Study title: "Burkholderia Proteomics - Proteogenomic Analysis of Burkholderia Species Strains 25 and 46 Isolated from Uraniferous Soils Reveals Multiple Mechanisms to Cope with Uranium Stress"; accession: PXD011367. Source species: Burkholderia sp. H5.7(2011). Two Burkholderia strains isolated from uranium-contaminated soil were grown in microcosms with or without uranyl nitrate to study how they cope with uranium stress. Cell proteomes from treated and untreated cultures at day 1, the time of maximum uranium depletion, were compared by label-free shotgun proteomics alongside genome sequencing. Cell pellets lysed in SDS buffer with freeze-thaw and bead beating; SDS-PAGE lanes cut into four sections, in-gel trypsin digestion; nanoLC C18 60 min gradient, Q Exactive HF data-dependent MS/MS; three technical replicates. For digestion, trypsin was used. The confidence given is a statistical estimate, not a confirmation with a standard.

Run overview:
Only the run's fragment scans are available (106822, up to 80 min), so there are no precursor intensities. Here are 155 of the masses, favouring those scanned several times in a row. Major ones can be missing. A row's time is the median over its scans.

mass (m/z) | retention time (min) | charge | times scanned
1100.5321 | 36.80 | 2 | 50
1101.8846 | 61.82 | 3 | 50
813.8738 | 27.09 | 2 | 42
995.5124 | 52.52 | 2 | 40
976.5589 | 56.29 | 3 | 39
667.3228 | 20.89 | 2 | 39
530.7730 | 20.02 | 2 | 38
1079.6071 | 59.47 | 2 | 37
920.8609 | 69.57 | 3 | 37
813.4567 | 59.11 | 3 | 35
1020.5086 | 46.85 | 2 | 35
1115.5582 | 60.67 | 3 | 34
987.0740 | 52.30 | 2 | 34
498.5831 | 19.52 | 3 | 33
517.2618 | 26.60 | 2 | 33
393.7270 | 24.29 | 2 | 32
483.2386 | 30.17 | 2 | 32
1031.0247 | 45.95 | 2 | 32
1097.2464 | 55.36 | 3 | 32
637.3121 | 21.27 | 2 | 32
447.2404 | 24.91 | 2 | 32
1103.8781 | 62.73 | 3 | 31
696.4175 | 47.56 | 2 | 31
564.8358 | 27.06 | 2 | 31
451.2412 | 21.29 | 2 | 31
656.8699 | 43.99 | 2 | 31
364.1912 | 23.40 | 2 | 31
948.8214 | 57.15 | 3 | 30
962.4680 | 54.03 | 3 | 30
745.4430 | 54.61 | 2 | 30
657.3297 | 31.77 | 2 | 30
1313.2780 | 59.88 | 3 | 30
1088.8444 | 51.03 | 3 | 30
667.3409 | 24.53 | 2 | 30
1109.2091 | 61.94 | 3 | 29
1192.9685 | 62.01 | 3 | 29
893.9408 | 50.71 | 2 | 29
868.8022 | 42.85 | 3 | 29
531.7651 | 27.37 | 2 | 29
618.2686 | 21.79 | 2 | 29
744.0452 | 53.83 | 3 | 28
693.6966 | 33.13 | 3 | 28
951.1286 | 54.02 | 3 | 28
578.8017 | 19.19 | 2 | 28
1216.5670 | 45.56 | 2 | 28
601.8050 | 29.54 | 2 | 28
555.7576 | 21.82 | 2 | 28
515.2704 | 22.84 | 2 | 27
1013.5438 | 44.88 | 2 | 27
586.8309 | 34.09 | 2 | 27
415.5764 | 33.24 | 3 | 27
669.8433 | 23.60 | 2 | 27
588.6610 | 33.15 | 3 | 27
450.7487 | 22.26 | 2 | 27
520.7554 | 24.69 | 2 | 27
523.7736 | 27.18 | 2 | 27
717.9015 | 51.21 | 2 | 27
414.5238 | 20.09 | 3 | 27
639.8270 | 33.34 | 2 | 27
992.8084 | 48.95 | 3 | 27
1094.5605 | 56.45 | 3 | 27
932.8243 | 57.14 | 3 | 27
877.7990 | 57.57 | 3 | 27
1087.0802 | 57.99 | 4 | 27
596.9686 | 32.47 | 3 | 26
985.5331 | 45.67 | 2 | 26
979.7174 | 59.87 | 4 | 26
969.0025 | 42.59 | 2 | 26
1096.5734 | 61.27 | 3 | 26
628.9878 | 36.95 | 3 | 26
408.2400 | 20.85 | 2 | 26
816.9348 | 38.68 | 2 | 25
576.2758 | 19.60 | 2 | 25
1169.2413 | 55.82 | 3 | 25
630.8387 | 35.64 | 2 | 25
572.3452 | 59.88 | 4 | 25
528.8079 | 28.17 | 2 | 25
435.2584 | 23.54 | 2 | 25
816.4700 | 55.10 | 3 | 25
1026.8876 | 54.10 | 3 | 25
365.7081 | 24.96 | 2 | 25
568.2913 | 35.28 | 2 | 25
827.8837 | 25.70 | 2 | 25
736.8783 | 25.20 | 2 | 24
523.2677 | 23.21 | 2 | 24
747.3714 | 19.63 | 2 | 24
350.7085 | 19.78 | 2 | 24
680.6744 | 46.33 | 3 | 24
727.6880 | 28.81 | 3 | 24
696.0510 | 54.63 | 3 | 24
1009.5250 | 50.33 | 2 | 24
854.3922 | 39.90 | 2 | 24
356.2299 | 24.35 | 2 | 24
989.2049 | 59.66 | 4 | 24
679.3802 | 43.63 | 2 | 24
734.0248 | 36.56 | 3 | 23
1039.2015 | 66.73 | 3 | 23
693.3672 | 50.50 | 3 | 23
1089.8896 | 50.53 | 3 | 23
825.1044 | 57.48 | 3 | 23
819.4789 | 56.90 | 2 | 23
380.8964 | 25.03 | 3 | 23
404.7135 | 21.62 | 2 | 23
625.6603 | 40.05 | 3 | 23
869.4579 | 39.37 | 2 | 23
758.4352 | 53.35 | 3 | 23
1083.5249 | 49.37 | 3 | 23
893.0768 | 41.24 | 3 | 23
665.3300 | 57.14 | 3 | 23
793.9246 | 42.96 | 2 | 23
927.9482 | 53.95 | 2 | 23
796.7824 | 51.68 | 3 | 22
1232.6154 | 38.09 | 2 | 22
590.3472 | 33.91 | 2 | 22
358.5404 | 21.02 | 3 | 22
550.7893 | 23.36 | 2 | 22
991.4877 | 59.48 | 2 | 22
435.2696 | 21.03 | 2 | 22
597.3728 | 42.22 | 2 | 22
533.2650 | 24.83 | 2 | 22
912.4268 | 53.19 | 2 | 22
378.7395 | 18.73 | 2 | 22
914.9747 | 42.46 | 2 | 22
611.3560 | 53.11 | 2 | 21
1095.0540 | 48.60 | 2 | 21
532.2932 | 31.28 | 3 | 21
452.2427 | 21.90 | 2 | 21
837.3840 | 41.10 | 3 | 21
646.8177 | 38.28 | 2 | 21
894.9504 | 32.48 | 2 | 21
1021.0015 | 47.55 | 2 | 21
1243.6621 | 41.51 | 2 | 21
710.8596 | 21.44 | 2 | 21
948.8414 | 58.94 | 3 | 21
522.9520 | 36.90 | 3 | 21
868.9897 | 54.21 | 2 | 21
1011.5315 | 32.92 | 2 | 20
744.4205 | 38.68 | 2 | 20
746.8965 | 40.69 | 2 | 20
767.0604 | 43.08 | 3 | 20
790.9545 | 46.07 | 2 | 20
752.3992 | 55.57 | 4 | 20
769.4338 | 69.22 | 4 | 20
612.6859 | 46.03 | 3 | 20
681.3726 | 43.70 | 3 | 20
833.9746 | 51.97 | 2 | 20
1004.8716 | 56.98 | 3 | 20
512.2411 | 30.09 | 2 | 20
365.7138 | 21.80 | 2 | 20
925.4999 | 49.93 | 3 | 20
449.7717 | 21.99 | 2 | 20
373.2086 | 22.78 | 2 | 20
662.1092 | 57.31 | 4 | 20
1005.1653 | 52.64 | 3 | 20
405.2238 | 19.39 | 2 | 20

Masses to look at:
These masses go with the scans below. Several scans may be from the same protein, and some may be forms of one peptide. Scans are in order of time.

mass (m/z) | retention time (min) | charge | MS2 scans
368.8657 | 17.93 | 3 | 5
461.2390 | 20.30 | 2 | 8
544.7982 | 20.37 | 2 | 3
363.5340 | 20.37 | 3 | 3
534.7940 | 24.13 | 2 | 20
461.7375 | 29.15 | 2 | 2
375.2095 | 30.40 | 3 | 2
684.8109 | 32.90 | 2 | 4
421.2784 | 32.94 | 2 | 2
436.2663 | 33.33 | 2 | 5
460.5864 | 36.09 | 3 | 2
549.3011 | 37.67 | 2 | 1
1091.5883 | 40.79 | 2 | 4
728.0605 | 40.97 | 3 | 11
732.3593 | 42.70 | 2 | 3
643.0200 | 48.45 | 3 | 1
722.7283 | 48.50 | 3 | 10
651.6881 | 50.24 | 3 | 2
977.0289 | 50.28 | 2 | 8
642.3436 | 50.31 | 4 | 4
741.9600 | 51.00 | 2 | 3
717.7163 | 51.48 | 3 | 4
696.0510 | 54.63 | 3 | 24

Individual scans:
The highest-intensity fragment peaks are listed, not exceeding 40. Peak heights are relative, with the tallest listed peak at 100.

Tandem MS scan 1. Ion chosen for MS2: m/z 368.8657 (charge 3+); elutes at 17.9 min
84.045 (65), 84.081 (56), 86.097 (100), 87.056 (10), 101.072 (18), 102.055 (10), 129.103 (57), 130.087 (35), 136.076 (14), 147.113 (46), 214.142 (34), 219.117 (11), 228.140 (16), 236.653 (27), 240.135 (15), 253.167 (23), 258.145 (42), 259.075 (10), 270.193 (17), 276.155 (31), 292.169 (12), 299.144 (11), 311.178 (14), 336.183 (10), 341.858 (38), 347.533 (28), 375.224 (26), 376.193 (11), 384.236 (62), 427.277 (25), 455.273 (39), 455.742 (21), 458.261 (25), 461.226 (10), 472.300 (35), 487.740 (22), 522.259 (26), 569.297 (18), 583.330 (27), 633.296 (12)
Rank 1: IRNAQM[Oxidation]VEK
Confidence: 99%
From: Small ribosomal subunit protein uS8 (rpsH, A0A0J5WE48, Burkholderia cepacia)
Marked peaks:
ion	m/z
E-H2O immonium	84.045
K-NH3 immonium	84.081
L/I immonium	86.097
N immonium	87.056
Q immonium	101.072
E immonium	102.055
y1-H2O	129.103
y1-NH3	130.087
y1	147.113
b4++	228.140
b2-NH3	253.167
y2-H2O	258.145
b2	270.193
y2	276.155
b5++	292.169
prec-CH4SO+++	347.533
y3	375.224
b3	384.236
a4	427.277
b4	455.273
y4-CH4SO	458.261
y8-NH3++	487.740
y4	522.259
b5	583.330
y5-NH3	633.296

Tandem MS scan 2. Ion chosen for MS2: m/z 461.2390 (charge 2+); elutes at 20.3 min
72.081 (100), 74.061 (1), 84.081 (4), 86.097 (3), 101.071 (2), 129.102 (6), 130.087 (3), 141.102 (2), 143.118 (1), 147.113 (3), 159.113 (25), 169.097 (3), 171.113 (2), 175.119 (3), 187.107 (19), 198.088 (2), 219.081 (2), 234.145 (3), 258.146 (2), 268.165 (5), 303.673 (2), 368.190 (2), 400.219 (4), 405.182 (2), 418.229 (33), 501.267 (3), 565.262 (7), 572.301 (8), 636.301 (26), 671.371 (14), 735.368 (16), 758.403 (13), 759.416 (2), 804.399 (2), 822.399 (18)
Rank 1: VSVAM[Oxidation]PSSK
Confidence: 99%
From: Small ribosomal subunit protein uS8 (rpsH, A0A0J5WE48, Burkholderia cepacia)
Marked peaks:
ion	m/z
V immonium	72.081
K-NH3 immonium	84.081
y1-H2O	129.102
y1-NH3	130.087
int VA-CO	143.118
y1	147.113
a2	159.113
b2-H2O	169.097
int VA	171.113
b2	187.107
int AM[Oxidation]	219.081
y2	234.145
int SVA	258.146
b3-H2O	268.165
y7++	368.190
y4-H2O	400.219
int SVAM[Oxidation]	405.182
y4	418.229
y5-CH4SO	501.267
y5	565.262
y6-CH4SO	572.301
y6	636.301
y7-CH4SO	671.371
y7	735.368
y8-CH4SO	758.403
y8-H2O	804.399
y8	822.399

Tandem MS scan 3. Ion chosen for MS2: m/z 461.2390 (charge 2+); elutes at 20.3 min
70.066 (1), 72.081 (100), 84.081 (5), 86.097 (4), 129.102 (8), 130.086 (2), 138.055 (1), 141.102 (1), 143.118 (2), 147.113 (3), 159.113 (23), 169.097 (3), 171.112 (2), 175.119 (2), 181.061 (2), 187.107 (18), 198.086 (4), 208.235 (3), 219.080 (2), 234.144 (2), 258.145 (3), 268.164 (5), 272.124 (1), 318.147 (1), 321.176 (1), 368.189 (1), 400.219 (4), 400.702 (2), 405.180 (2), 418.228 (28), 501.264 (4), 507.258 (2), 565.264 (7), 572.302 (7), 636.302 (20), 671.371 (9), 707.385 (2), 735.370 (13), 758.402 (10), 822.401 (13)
Same precursor as scan 2 and at about the same time. The peaks in common include that scan's y1, y2, y4, y5, y6, y7, y7++ and y8.
Rank 1: VSVAM[Oxidation]PSSK
Confidence: 99%
From: Small ribosomal subunit protein uS8 (rpsH, A0A0J5WE48, Burkholderia cepacia)
Marked peaks:
ion	m/z
P immonium	70.066
V immonium	72.081
K-NH3 immonium	84.081
y1-H2O	129.102
y1-NH3	130.086
int VA-CO	143.118
y1	147.113
a2	159.113
b2-H2O	169.097
int VA	171.112
b2	187.107
int AM[Oxidation]	219.080
y2	234.144
int SVA	258.145
b3-H2O	268.164
int PSS	272.124
int VAM[Oxidation]	318.147
y3	321.176
y7++	368.189
y4-H2O	400.219
int SVAM[Oxidation]	405.180
y4	418.228
y5-CH4SO	501.264
y5	565.264
y6-CH4SO	572.302
y6	636.302
y7-CH4SO	671.371
y7	735.370
y8-CH4SO	758.402
y8	822.401

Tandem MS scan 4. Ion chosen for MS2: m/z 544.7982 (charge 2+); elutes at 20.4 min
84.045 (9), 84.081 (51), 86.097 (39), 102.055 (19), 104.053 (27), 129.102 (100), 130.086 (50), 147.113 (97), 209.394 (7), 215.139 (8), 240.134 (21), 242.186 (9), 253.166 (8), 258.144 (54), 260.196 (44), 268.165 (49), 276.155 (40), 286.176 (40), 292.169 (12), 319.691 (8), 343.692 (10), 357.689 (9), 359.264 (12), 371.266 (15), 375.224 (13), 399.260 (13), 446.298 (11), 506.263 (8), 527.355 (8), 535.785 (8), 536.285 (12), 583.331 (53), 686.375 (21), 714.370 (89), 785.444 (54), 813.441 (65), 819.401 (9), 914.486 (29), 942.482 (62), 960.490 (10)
Relative to scan 1, the neutral mass is about 15.99 Da lighter. The peaks in common include that scan's b5, b5++, y1, y2 and y3. Shifted by that mass: that scan's y4 to 506.263.
Rank 1: IRNAQMVEK
Confidence: 99%
From: Small ribosomal subunit protein uS8 (rpsH, A0A0J5WE48, Burkholderia cepacia)
Marked peaks:
ion	m/z
E-H2O immonium	84.045
K-NH3 immonium	84.081
L/I immonium	86.097
E immonium	102.055
M immonium	104.053
y1-H2O	129.102
y1-NH3	130.086
y1	147.113
b2-NH3	253.166
y2-H2O	258.144
y2	276.155
b5++	292.169
b6++	357.689
y3	375.224
y4	506.263
prec-NH3++	536.285
b5	583.331
a6	686.375
b6	714.370
a7	785.444
b7	813.441
y7	819.401
a8	914.486
b8	942.482

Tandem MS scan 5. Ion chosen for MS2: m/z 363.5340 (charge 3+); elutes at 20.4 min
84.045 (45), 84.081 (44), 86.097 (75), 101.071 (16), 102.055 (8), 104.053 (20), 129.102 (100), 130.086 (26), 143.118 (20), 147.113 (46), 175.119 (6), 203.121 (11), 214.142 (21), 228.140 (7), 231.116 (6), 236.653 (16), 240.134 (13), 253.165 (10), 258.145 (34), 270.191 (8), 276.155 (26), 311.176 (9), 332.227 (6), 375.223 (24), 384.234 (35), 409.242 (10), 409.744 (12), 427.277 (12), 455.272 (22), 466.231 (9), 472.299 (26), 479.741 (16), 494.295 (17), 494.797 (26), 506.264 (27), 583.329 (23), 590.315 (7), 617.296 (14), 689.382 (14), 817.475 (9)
Same neutral mass as scan 4, in a different charge state and at about the same time. Recurring here: that scan's b5, y1, y2, y3 and y4.
Rank 1: IRNAQMVEK
Confidence: 99%
From: Small ribosomal subunit protein uS8 (rpsH, A0A0J5WE48, Burkholderia cepacia)
Marked peaks:
ion	m/z
E-H2O immonium	84.045
K-NH3 immonium	84.081
L/I immonium	86.097
Q immonium	101.071
E immonium	102.055
M immonium	104.053
y1-H2O	129.102
y1-NH3	130.086
y1	147.113
int MV-CO	203.121
b4++	228.140
int MV	231.116
b2-NH3	253.165
y2-H2O	258.145
b2	270.191
y2	276.155
y3	375.223
b3	384.234
a4	427.277
b4	455.272
y8-NH3++	479.741
y4	506.264
b5	583.329
y5-NH3	617.296
Probable second peptide in the scan: VGIKVEEGKK/3 at m/z 362.89, with y3 332.227, y5 590.315, y6 689.382, y7 817.475

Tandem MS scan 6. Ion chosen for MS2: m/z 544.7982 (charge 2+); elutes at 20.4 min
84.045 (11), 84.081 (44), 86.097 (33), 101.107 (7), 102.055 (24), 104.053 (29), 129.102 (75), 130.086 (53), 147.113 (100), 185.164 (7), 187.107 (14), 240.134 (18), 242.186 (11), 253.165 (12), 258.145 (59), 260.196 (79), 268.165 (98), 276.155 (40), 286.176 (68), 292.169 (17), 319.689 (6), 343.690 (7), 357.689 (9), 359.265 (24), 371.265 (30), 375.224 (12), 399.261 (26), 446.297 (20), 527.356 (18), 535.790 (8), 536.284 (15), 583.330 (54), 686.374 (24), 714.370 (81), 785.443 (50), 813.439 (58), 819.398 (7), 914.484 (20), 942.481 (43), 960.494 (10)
Same precursor as scan 4 and at about the same time. The peaks in common include scan 4's b6, b6++, b7, b8, y1, y2, y3 and y7.
Rank 1: IRNAQMVEK
Confidence: 99%
From: Small ribosomal subunit protein uS8 (rpsH, A0A0J5WE48, Burkholderia cepacia)
Marked peaks:
ion	m/z
E-H2O immonium	84.045
K-NH3 immonium	84.081
L/I immonium	86.097
K immonium	101.107
E immonium	102.055
M immonium	104.053
y1-H2O	129.102
y1-NH3	130.086
y1	147.113
b2-NH3	253.165
y2-H2O	258.145
y2	276.155
b5++	292.169
b6++	357.689
y3	375.224
prec-H2O++	535.790
prec-NH3++	536.284
b5	583.330
a6	686.374
b6	714.370
a7	785.443
b7	813.439
y7	819.398
a8	914.484
b8	942.481

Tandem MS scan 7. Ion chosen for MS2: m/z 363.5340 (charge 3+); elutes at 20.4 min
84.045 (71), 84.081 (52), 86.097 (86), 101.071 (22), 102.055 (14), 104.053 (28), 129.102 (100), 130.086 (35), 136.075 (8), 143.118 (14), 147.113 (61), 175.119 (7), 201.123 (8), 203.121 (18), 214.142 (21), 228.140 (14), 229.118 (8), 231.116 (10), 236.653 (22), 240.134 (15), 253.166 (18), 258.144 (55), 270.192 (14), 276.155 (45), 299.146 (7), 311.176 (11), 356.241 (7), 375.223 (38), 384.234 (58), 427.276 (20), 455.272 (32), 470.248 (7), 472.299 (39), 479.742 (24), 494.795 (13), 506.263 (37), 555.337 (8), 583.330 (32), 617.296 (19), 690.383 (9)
Same precursor as scan 5 and at about the same time. Recurring here: that scan's b3, b4, b4++, b5, y1, y2, y3 and y4.
Rank 1: IRNAQMVEK
Confidence: 99%
From: Small ribosomal subunit protein uS8 (rpsH, A0A0J5WE48, Burkholderia cepacia)
Marked peaks:
ion	m/z
E-H2O immonium	84.045
K-NH3 immonium	84.081
L/I immonium	86.097
Q immonium	101.071
E immonium	102.055
M immonium	104.053
y1-H2O	129.102
y1-NH3	130.086
y1	147.113
int VE-CO	201.123
int MV-CO	203.121
b4++	228.140
int VE	229.118
int MV	231.116
b2-NH3	253.166
y2-H2O	258.144
b2	270.192
y2	276.155
a3	356.241
y3	375.223
b3	384.234
a4	427.276
b4	455.272
int RNAQ	470.248
y8-NH3++	479.742
y4	506.263
a5	555.337
b5	583.330
y5-NH3	617.296

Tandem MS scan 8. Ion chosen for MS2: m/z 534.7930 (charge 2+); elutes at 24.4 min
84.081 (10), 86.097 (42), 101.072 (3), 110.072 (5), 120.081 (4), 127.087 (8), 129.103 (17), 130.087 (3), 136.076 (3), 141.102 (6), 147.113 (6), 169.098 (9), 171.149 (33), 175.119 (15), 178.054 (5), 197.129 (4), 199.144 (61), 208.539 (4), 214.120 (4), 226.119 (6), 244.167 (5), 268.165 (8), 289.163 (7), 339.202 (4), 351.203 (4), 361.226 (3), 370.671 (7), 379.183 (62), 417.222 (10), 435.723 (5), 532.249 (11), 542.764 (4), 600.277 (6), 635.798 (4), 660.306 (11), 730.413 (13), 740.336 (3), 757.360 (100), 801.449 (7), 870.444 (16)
Rank 1: VVIPQDNQR
Confidence: 99%
From: 7-carboxy-7-deazaguanine synthase (queE, A0A2S8J526, Burkholderia cepacia)
Marked peaks:
ion	m/z
L/I immonium	86.097
Q immonium	101.072
a2	171.149
y1	175.119
b2	199.144
int PQ	226.119
int IPQ	339.202
y6-NH3++	370.671
y6++	379.183
y3	417.222
y7++	435.723
y4	532.249
y5	660.306
y6-NH3	740.336
y6	757.360
y7	870.444

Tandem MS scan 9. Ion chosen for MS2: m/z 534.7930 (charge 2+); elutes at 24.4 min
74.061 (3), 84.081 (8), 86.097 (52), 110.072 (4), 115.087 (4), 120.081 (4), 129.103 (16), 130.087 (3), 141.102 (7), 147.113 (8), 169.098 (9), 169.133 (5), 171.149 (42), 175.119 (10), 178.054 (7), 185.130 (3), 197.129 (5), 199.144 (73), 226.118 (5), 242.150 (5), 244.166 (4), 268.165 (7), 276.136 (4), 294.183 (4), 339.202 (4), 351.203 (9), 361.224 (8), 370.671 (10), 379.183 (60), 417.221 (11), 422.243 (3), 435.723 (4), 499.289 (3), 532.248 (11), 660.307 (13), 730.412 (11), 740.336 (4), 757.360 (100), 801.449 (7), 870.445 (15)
The same precursor as scan 8 and at about the same time. The peaks in common include scan 8's y1, y3, y4, y5, y6, y6++, y7 and y7++.
Rank 1: VVIPQDNQR
Confidence: 99%
From: 7-carboxy-7-deazaguanine synthase (queE, A0A2S8J526, Burkholderia cepacia)
Marked peaks:
ion	m/z
L/I immonium	86.097
a2	171.149
y1	175.119
b2	199.144
int PQ	226.118
int IPQ	339.202
y6-NH3++	370.671
y6++	379.183
y3	417.221
y7++	435.723
y4	532.248
y5	660.307
y6-NH3	740.336
y6	757.360
y7	870.445

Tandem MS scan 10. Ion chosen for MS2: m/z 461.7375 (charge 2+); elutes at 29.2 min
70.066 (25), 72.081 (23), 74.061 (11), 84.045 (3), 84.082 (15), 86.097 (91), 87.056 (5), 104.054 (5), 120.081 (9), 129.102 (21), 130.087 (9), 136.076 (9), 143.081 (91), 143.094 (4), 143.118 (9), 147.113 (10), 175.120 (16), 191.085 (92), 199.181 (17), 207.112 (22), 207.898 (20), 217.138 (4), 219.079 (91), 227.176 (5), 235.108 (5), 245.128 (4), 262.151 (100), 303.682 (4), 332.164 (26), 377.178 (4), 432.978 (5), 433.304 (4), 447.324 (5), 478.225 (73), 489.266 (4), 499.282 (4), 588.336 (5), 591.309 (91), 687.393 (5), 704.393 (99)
Rank 1: unknown

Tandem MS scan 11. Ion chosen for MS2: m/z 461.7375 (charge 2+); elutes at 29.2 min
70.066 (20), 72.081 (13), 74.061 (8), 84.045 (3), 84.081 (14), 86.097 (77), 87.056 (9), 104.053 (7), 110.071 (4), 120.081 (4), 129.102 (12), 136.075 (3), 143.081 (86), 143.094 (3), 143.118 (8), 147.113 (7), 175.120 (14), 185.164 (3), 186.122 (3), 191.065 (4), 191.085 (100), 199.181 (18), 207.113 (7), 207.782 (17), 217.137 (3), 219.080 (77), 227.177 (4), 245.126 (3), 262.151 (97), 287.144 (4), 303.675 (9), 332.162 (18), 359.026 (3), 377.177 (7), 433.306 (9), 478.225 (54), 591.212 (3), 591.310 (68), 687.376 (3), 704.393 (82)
Rank 1: none found

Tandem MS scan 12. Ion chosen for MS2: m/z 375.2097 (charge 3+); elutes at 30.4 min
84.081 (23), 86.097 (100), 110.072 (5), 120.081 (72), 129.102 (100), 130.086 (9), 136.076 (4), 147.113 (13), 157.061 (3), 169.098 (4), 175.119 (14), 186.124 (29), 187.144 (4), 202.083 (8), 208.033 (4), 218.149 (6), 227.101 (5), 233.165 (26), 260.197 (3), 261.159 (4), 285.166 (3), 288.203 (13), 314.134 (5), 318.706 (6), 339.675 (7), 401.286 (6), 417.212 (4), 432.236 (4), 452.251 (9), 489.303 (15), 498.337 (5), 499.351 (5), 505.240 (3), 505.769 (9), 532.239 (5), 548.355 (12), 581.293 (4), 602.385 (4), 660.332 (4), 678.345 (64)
Rank 1: LFGKPESFAK
Confidence: 99%
From: Formate-dependent phosphoribosylglycinamide formyltransferase (purT, A0ABM6NP09, Burkholderia cepacia)
Marked peaks:
ion	m/z
K-NH3 immonium	84.081
L/I immonium	86.097
F immonium	120.081
y1-H2O	129.102
y1-NH3	130.086
y1	147.113
int GK	186.124
y2	218.149
int PE	227.101
a2	233.165
b2	261.159
int PES	314.134
y6++	339.675
y8++	432.236
y4	452.251
y9++	505.769
int PESFA	532.239
y5	581.293
y6-H2O	660.332
y6	678.345

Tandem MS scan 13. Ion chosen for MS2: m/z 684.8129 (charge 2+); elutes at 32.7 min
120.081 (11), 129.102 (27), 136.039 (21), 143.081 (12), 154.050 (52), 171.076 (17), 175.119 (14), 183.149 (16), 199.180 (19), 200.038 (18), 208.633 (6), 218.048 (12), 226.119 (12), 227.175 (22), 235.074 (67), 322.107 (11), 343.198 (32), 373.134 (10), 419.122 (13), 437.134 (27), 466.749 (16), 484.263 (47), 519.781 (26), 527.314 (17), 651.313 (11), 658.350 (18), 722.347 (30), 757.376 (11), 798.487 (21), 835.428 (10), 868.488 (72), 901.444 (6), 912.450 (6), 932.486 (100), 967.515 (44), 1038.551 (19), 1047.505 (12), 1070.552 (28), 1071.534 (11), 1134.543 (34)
Rank 1: SM[Oxidation]SDPIADM[Oxidation]LTR
Confidence: 99%
From: Small ribosomal subunit protein uS8 (rpsH, A0A0J5WE48, Burkholderia cepacia)
Marked peaks:
ion	m/z
b2-CH4SO	171.076
y1	175.119
b2	235.074
b3	322.107
b4-CH4SO	373.134
b4-H2O	419.122
b4	437.134
y8++	466.749
y5	651.313
y6-CH4SO	658.350
y6	722.347
y7	835.428
y8-CH4SO	868.488
y8	932.486
y9	1047.505
y10-CH4SO	1070.552
y10	1134.543

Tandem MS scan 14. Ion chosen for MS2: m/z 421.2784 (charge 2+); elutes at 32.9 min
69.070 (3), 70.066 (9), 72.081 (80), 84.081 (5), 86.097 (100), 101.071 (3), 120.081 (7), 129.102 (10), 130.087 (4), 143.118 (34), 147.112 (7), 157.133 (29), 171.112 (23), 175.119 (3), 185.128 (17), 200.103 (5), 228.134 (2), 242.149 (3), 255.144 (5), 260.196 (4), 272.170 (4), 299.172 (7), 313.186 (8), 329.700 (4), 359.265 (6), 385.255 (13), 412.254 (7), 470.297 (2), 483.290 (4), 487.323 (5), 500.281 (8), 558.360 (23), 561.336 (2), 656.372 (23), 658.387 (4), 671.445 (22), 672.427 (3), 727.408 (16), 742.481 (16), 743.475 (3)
Rank 1: VAIAQVLK
Confidence: 99%
From: Small ribosomal subunit protein uS8 (rpsH, A0A0J5WE48, Burkholderia cepacia)
Marked peaks:
ion	m/z
V immonium	72.081
K-NH3 immonium	84.081
L/I immonium	86.097
Q immonium	101.071
y1-H2O	129.102
y1-NH3	130.087
a2	143.118
y1	147.112
int AI-CO	157.133
b2	171.112
int AI	185.128
int AQ	200.103
int QV	228.134
y2	260.196
int AQV	299.172
int IAQ	313.186
y3	359.265
int IAQV	412.254
y4-NH3	470.297
b5	483.290
y4	487.323
y5	558.360
y6	671.445
y7	742.481

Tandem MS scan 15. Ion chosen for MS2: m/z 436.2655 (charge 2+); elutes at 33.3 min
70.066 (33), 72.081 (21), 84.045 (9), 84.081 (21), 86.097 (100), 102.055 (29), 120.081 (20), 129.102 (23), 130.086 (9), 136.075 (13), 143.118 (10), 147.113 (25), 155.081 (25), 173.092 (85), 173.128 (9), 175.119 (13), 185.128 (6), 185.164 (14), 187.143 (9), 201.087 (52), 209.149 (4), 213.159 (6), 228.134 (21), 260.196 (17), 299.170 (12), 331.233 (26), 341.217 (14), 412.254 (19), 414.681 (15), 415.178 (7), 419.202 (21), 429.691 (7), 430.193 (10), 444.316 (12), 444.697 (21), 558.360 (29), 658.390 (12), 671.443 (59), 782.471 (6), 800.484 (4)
Rank 1: AELNIALK
Confidence: 99%
From: Small ribosomal subunit protein uS8 (rpsH, A0A0J5WE48, Burkholderia cepacia)
Marked peaks:
ion	m/z
E-H2O immonium	84.045
K-NH3 immonium	84.081
L/I immonium	86.097
E immonium	102.055
y1-H2O	129.102
y1-NH3	130.086
y1	147.113
a2	173.092
int IA	185.128
b2	201.087
int LN	228.134
y2	260.196
int NIA	299.170
y3	331.233
int LNI	341.217
int LNIA	412.254
y4	444.316
y5	558.360
y6	671.443
y7-H2O	782.471
y7	800.484

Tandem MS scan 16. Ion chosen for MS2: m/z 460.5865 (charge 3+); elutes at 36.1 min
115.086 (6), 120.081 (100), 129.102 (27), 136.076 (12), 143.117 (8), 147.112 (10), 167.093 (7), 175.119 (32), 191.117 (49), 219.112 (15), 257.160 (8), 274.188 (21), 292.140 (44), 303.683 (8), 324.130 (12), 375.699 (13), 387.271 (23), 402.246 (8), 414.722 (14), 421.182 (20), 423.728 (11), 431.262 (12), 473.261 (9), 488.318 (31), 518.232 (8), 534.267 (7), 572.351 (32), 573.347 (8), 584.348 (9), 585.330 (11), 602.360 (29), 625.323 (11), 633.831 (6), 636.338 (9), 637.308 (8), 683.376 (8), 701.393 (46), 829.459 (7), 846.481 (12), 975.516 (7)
Rank 1: IPH[Carbamidomethyl]EPFNTLVR
Confidence: 55%
Other possibilities: IPHE[Carbamidomethyl]PFNTLVR (prob. 10%); [Carbamidomethyl]-IPHEPFNTLVR (prob. 5%)
From: Panthothenate synthetase (E3D37_22570, A0AAX2RMQ3, Burkholderia cepacia), if the peptide is right
Marked peaks (top candidate):
ion	m/z
F immonium	120.081
y1	175.119
y2-NH3	257.160
y2	274.188
int PH[Carbamidomethyl]	292.140
int H[Carbamidomethyl]E	324.130
y3	387.271
int PH[Carbamidomethyl]E	421.182
y4	488.318
int PH[Carbamidomethyl]EP	518.232
b4	534.267
y5-H2O	584.348
y5-NH3	585.330
y5	602.360
y10-NH3++	625.323
y10++	633.831
y7-NH3	829.459
y7	846.481
y8	975.516

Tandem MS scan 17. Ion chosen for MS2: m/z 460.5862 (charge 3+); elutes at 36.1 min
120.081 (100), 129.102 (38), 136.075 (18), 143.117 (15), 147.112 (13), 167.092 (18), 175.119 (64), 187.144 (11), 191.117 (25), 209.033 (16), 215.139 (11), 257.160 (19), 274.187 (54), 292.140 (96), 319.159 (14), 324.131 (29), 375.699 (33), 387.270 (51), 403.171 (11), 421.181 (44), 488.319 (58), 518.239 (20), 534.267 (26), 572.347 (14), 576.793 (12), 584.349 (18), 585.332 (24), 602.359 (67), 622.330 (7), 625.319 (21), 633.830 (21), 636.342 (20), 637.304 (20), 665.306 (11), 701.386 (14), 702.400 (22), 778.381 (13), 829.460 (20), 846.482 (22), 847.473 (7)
Rank 1: IPH[Carbamidomethyl]EPFNTLVR
Confidence: 40%
Other possibilities: IPHE[Carbamidomethyl]PFNTLVR (prob. 20%); [Carbamidomethyl]-IPHEPFNTLVR (prob. 10%)
From: Panthothenate synthetase (E3D37_22570, A0AAX2RMQ3, Burkholderia cepacia), if the peptide is right
Marked peaks (top candidate):
ion	m/z
F immonium	120.081
y1	175.119
int TL-CO	187.144
int TL	215.139
y2-NH3	257.160
y2	274.187
int PH[Carbamidomethyl]	292.140
int H[Carbamidomethyl]E	324.131
y3	387.270
int PH[Carbamidomethyl]E-H2O	403.171
int PH[Carbamidomethyl]E	421.181
y4	488.319
int PH[Carbamidomethyl]EP	518.239
b4	534.267
y9-NH3++	576.793
y5-H2O	584.349
y5-NH3	585.332
y5	602.359
y10-NH3++	625.319
y10++	633.830
int PH[Carbamidomethyl]EPF	665.306
b6	778.381
y7-NH3	829.460
y7	846.482

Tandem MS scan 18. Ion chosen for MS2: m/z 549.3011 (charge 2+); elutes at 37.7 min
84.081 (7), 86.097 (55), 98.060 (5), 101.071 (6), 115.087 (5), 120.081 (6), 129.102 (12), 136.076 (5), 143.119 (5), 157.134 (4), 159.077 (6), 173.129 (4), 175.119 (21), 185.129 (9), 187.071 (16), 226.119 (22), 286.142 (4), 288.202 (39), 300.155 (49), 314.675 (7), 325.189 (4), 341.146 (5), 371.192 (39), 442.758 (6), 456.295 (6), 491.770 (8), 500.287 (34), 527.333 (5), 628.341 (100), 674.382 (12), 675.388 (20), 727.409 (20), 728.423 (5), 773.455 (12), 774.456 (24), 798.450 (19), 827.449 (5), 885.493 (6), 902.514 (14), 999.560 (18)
Rank 1: DALAVPGADLR
Confidence: 99%
From: Formate-dependent phosphoribosylglycinamide formyltransferase (purT, A0ABM6NP09, Burkholderia cepacia)
Marked peaks:
ion	m/z
L/I immonium	86.097
int AL-CO	157.134
a2	159.077
y1	175.119
int AL	185.129
b2	187.071
int PGA	226.119
y2	288.202
b3	300.155
y6++	314.675
int AVPG	325.189
int PGAD	341.146
b4	371.192
y6	628.341
y7	727.409
y8	798.450

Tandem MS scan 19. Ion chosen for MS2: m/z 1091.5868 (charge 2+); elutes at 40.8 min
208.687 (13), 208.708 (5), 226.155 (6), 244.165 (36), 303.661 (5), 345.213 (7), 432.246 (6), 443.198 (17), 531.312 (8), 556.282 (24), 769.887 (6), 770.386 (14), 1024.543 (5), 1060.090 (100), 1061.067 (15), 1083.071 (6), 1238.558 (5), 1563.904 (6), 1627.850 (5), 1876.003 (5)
Rank 1: GRNDIPQVM[Oxidation]NGLGVAIVSTPK
Confidence: 90%
From: Small ribosomal subunit protein uS8 (rpsH, A0A0J5WE48, Burkholderia cepacia)
Marked peaks:
ion	m/z
y2-H2O	226.155
y2	244.165
y3	345.213
y4	432.246
b4	443.198
y5	531.312
b5	556.282
b15++	769.887
prec-NH3++	1083.071

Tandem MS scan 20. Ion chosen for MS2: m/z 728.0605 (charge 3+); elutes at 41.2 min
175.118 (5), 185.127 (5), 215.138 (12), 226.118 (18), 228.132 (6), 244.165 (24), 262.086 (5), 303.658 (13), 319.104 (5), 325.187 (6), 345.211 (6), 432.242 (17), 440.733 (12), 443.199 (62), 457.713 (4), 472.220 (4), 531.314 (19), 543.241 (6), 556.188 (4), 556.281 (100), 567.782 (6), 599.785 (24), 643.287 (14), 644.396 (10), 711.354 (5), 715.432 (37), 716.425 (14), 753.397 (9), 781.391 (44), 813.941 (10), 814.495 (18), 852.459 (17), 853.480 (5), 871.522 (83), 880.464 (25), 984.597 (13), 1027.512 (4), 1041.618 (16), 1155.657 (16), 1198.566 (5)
The same neutral mass as scan 19, in a different charge state and at about the same time. The peaks in common include scan 19's b4, b5, y2, y3, y4 and y5.
Rank 1: GRNDIPQVM[Oxidation]NGLGVAIVSTPK
Confidence: 99%
From: Small ribosomal subunit protein uS8 (rpsH, A0A0J5WE48, Burkholderia cepacia)
Marked peaks:
ion	m/z
int AI	185.127
int PQ	226.118
int QV	228.132
y2	244.165
int M[Oxidation]N	262.086
int M[Oxidation]NG	319.104
int PQV	325.187
y3	345.211
y4	432.242
b8++	440.733
b4	443.199
int PQVM[Oxidation]	472.220
y5	531.314
b5	556.281
b11++	599.785
int PQVM[Oxidation]NG	643.287
y6	644.396
y7	715.432
a7	753.397
b7	781.391
y16++	813.941
y8	814.495
a8	852.459
y9	871.522
b8	880.464
y10	984.597
b9	1027.512
y11	1041.618
y12	1155.657
b11	1198.566

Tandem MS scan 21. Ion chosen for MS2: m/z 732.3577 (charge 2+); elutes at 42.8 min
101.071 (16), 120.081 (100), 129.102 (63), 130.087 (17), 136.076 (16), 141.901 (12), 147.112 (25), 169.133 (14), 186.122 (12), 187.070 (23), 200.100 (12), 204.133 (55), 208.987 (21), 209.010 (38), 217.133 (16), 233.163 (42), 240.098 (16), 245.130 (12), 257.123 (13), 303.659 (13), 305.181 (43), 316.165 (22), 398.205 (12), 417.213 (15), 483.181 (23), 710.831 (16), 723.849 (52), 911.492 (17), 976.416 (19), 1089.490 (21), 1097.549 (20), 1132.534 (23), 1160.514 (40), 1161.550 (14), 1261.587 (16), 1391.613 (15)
Rank 1: no reliable match

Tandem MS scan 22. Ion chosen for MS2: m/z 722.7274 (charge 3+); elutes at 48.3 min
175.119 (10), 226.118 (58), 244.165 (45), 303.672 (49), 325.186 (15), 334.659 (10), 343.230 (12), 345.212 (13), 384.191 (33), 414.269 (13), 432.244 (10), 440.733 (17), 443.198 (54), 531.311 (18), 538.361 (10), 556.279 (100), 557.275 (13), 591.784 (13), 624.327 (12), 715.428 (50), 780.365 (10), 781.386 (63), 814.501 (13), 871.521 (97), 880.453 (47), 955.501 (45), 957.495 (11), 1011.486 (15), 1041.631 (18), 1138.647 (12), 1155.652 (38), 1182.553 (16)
Compared with scan 19, the neutral mass is about 16.00 Da lighter. The peaks in common include scan 19's b4, b5, y2, y3, y4 and y5.
Rank 1: GRNDIPQVMNGLGVAIVSTPK
Confidence: 99%
From: Small ribosomal subunit protein uS8 (rpsH, A0A0J5WE48, Burkholderia cepacia)
Marked peaks:
ion	m/z
int PQ	226.118
y2	244.165
int PQV	325.186
y3	345.212
y4	432.244
b8++	440.733
b4	443.198
y5	531.311
b5	556.279
b11++	591.784
y7	715.428
b7	781.386
y8	814.501
y9	871.521
b8	880.453
b9	1011.486
y11	1041.631
y12-NH3	1138.647
y12	1155.652
b11	1182.553

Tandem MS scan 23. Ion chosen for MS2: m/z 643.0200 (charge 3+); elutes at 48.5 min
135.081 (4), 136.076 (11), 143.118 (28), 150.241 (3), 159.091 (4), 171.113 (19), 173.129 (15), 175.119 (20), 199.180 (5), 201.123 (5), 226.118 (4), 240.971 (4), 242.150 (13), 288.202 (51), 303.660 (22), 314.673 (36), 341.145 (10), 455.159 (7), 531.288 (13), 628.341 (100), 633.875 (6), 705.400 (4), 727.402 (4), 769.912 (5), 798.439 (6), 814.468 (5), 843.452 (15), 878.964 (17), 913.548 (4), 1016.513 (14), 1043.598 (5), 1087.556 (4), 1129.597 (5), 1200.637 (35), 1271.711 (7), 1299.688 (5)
Relative to scan 18, this peptide measures about 829.45 Da heavier. The peaks in common include that scan's y1, y2, y6, y6++, y7 and y8. Moved by the same mass: that scan's b2 to 1016.513 (b10 here), b3 to 1129.597 (b11 here), b4 to 1200.637 (b12 here).
Rank 1: GIAFEGVRDALAVPGADLR
Confidence: 99%
From: Formate-dependent phosphoribosylglycinamide formyltransferase (purT, A0ABM6NP09, Burkholderia cepacia)
Marked peaks:
ion	m/z
a2	143.118
b2	171.113
y1	175.119
int PGA	226.118
b3	242.150
y2	288.202
y6++	314.673
int PGAD	341.145
y5	531.288
y6	628.341
y14++	705.400
y7	727.402
y15++	769.912
y8	798.439
y16++	843.452
y17++	878.964
b10	1016.513
b11	1129.597
b12	1200.637
a13	1271.711
b13	1299.688

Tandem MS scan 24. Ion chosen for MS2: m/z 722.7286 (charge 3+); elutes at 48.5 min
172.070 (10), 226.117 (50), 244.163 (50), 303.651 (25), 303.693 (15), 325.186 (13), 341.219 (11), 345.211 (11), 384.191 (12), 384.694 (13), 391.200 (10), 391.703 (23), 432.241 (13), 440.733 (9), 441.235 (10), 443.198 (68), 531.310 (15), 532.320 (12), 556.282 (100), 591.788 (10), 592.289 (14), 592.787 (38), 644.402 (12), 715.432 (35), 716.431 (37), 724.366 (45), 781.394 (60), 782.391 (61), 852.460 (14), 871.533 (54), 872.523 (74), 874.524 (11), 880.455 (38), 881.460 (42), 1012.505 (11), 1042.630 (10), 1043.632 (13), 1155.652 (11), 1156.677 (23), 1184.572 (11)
The same precursor as scan 22 and at about the same time. Shared peaks include scan 22's b11++, y2, y3, y4, y5, y7, y9 and y12.
Rank 1: GRNDIPQVMNGLGVAIVSTPK
Confidence: 99%
From: Small ribosomal subunit protein uS8 (rpsH, A0A0J5WE48, Burkholderia cepacia)
Marked peaks:
ion	m/z
int NG	172.070
int PQ	226.117
y2	244.163
int PQV	325.186
int LGVA	341.219
y3	345.211
b7++	391.200
y4	432.241
b8++	440.733
b8++ isotope	441.235
b4	443.198
y5	531.310
b5	556.282
b11++	591.788
b11++ isotope	592.289
y6	644.402
y7	715.432
b7	781.394
b7 isotope	782.391
a8	852.460
y9	871.533
b8	880.455
b8 isotope	881.460
y12	1155.652

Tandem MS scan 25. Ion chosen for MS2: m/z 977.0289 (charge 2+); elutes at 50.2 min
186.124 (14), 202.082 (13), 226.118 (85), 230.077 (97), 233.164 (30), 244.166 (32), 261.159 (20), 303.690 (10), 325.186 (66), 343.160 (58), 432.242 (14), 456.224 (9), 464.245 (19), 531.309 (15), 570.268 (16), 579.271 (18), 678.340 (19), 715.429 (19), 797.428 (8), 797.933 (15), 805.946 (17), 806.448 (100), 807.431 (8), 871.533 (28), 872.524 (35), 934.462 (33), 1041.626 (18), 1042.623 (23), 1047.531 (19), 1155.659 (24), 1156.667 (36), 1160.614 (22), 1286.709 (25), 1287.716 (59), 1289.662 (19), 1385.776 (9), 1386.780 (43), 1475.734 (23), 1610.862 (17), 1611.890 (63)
Against scan 22, this peptide measures about 213.12 Da lighter. The peaks in common include scan 22's y2, y4, y5, y7, y9, y11 and y12. Shifted by that mass: scan 22's b4 to 230.077 (b2 here), b5 to 343.160 (b3 here).
Rank 1: NDIPQVMNGLGVAIVSTPK
Confidence: 99%
From: Small ribosomal subunit protein uS8 (rpsH, A0A0J5WE48, Burkholderia cepacia)
Marked peaks:
ion	m/z
a2	202.082
b2	230.077
y2	244.166
int PQV	325.186
b3	343.160
y4	432.242
int PQVM	456.224
y5	531.309
int PQVMN	570.268
y7	715.429
y16-NH3++	797.428
y16-NH3++ isotope	797.933
y16++	805.946
y9	871.533
y11	1041.626
y11 isotope	1042.623
y12	1155.659
y13	1286.709
y14	1385.776
y16	1610.862

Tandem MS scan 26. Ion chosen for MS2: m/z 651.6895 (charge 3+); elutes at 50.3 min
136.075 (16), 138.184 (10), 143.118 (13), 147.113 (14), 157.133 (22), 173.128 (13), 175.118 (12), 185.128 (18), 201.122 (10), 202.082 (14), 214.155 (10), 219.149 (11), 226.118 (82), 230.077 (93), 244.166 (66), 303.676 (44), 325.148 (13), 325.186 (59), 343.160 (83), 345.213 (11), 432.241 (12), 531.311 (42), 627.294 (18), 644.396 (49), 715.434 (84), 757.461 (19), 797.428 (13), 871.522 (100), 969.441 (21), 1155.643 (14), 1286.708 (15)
The same neutral mass as scan 25, in a different charge state and at about the same time. The peaks in common include that scan's b2, b3, y2, y4, y5, y7, y9 and y13.
Rank 1: NDIPQVMNGLGVAIVSTPK
Confidence: 99%
From: Small ribosomal subunit protein uS8 (rpsH, A0A0J5WE48, Burkholderia cepacia)
Marked peaks:
ion	m/z
y1	147.113
int AI-CO	157.133
int AI	185.128
a2	202.082
int PQ	226.118
b2	230.077
y2	244.166
b3-H2O	325.148
int PQV	325.186
b3	343.160
y3	345.213
y4	432.241
y5	531.311
int PQVMNG	627.294
y6	644.396
y7	715.434
y16-NH3++	797.428
y9	871.522
b9	969.441
y13	1286.708

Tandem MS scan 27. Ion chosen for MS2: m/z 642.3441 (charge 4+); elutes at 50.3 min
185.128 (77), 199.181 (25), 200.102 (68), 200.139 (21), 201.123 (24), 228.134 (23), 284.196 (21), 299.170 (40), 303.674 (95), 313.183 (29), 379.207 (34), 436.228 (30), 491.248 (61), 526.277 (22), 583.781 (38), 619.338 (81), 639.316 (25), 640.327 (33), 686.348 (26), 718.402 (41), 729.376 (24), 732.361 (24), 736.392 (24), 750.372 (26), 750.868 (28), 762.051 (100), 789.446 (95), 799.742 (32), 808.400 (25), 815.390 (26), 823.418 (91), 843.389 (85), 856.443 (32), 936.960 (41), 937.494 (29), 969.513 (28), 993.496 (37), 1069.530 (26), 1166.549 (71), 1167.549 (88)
Rank 1: VAIAQVLKDEGYIDDFAVKSEGAK
Confidence: 90%
From: Small ribosomal subunit protein uS8 (rpsH, A0A0J5WE48, Burkholderia cepacia)
Marked peaks:
ion	m/z
y2-H2O	200.139
y2-NH3	201.123
b3	284.196
int AQV	299.170
int IAQ	313.183
y5	491.248
y10++	526.277
y11++	583.781
y6	619.338
y12++	640.327
y7	718.402
y14++	750.372
y14++ isotope	750.868
y8	789.446
y11	1166.549
y11 isotope	1167.549

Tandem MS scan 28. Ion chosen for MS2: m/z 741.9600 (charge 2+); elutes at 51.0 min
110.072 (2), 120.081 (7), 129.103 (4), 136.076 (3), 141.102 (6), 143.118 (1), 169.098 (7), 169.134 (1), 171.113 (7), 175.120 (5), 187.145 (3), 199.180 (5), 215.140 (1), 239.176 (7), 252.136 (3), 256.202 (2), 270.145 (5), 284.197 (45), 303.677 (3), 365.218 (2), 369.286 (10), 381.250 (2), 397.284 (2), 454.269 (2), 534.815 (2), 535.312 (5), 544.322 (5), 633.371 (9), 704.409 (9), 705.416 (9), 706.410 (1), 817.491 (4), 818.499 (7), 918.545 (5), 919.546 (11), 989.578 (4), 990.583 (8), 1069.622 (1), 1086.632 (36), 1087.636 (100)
Rank 1: LGLIPATIAPYVVR
Confidence: 99%
From: Enoyl-CoA hydratase/isomerase family protein (DM43_56, A0AA88Z028, Burkholderia cepacia)
Marked peaks:
ion	m/z
Y immonium	136.076
int PA-CO	141.102
a2	143.118
int PA	169.098
b2	171.113
y1	175.120
int TI-CO	187.145
int TI	215.140
int PAT-H2O	252.136
a3	256.202
int PAT	270.145
b3	284.197
a4	369.286
int GLIP	381.250
b4	397.284
int PATIA	454.269
y10-H2O++	534.815
y10-NH3++	535.312
y5	633.371
y6	704.409
y7	817.491
y8	918.545
y9	989.578
y10	1086.632

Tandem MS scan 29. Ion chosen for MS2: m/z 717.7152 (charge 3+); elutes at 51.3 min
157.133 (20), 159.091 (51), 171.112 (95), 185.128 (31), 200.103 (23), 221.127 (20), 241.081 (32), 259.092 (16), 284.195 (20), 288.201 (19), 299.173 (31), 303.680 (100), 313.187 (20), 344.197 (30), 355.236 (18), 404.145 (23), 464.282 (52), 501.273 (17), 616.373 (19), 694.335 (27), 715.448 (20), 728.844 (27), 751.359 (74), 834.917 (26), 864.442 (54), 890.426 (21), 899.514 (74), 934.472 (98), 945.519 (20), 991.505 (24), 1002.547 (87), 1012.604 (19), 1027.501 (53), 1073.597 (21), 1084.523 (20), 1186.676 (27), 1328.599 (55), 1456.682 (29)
Rank 1: VAIAQVLKDEGYID[Carbamidomethyl]DFAVK
Confidence: 40%
Other possibilities: VAIAQVLKDEGYIDD[Carbamidomethyl]FAVK (prob. 35%)
From: Small ribosomal subunit protein uS8 (rpsH, A0A0J5WE48, Burkholderia cepacia), if the peptide is right
Marked peaks (top candidate):
ion	m/z
int AI-CO	157.133
b2	171.112
int AI	185.128
int AQ	200.103
b3	284.195
int IAQ	313.187
b4	355.236
y4	464.282
y12++	728.844
y6	751.359
y14++	834.917
y7	864.442
y15-NH3++	890.426
y16++	934.472
y8	1027.501
y9	1084.523
y11	1328.599
y12	1456.682

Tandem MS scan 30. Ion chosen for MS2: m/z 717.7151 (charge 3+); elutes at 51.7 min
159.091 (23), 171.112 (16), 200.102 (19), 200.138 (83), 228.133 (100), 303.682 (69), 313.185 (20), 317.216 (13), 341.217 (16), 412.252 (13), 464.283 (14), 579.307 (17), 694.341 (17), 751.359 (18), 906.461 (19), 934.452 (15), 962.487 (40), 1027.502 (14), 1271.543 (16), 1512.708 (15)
Rank 1: [Carbamidomethyl]-VAIAQVLKDEGYIDDFAVK
Confidence: 40%
From: Small ribosomal subunit protein uS8 (rpsH, A0A0J5WE48, Burkholderia cepacia), if the peptide is right
Marked peaks:
ion	m/z
int AV	171.112
int AQ	200.102
a2	200.138
b2	228.133
int IAQ	313.185
y3	317.216
b3	341.217
b4	412.252
y4	464.283
y5	579.307
y6	694.341
y9	1027.502

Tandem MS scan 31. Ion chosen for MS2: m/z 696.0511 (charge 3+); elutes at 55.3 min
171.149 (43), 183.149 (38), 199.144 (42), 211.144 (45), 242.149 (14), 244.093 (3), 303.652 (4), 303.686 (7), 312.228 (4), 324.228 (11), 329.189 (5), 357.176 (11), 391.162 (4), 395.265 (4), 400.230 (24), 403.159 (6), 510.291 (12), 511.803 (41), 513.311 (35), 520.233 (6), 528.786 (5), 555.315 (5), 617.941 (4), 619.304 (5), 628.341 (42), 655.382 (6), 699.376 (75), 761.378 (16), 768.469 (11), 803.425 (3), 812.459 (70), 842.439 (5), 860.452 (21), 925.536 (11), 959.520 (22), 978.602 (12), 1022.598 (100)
Rank 1: no confident match

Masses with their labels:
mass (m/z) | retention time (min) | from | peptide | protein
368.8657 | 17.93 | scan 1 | IRNAQM[Oxidation]VEK | rpsH
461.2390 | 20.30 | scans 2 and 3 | VSVAM[Oxidation]PSSK | rpsH
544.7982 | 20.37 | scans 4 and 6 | IRNAQMVEK | rpsH
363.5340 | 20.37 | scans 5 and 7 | IRNAQMVEK | rpsH
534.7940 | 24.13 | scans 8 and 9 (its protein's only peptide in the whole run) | VVIPQDNQR | queE (rests on one peptide)
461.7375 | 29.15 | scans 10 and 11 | not assigned | -
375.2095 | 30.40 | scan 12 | LFGKPESFAK | purT
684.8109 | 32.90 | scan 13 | SM[Oxidation]SDPIADM[Oxidation]LTR | rpsH
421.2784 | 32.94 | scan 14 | VAIAQVLK | rpsH
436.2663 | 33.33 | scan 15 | AELNIALK | rpsH
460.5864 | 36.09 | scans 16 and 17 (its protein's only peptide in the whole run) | IPH[Carbamidomethyl]EPFNTLVR (uncertain) | Panthothenate synthetase (A0AAX2RMQ3), if the peptide is right (rests on one peptide)
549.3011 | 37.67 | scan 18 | DALAVPGADLR | purT
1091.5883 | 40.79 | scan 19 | GRNDIPQVM[Oxidation]NGLGVAIVSTPK | rpsH
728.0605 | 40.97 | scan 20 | GRNDIPQVM[Oxidation]NGLGVAIVSTPK | rpsH
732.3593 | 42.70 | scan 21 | not assigned | -
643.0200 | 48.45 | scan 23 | GIAFEGVRDALAVPGADLR | purT
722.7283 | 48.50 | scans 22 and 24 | GRNDIPQVMNGLGVAIVSTPK | rpsH
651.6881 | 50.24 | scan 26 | NDIPQVMNGLGVAIVSTPK | rpsH
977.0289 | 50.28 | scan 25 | NDIPQVMNGLGVAIVSTPK | rpsH
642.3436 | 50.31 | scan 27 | VAIAQVLKDEGYIDDFAVKSEGAK | rpsH
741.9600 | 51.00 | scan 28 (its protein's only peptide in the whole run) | LGLIPATIAPYVVR | Enoyl-CoA hydratase/isomerase family protein (A0AA88Z028) (rests on one peptide)
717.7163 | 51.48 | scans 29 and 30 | VAIAQVLKDEGYID[Carbamidomethyl]DFAVK (only a guess) | rpsH, if the peptide is right
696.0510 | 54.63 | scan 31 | not assigned | -

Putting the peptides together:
- Scans 1, 2, 3, 4, 5, 6, 7, 13, 14, 15, 19, 20, 22, 24, 25, 26 and 27: 8 peptides of Small ribosomal subunit protein uS8 (rpsH, A0A0J5WE48, Burkholderia cepacia). These scans cover residues 2-31, 34-65 and 89-109 of its 131 residues. Scans 29 and 30 may belong here too.
- Scans 12, 18 and 23: 3 peptides of Formate-dependent phosphoribosylglycinamide formyltransferase (purT, A0ABM6NP09, Burkholderia cepacia). These scans cover residues 343-371 of its 404 residues.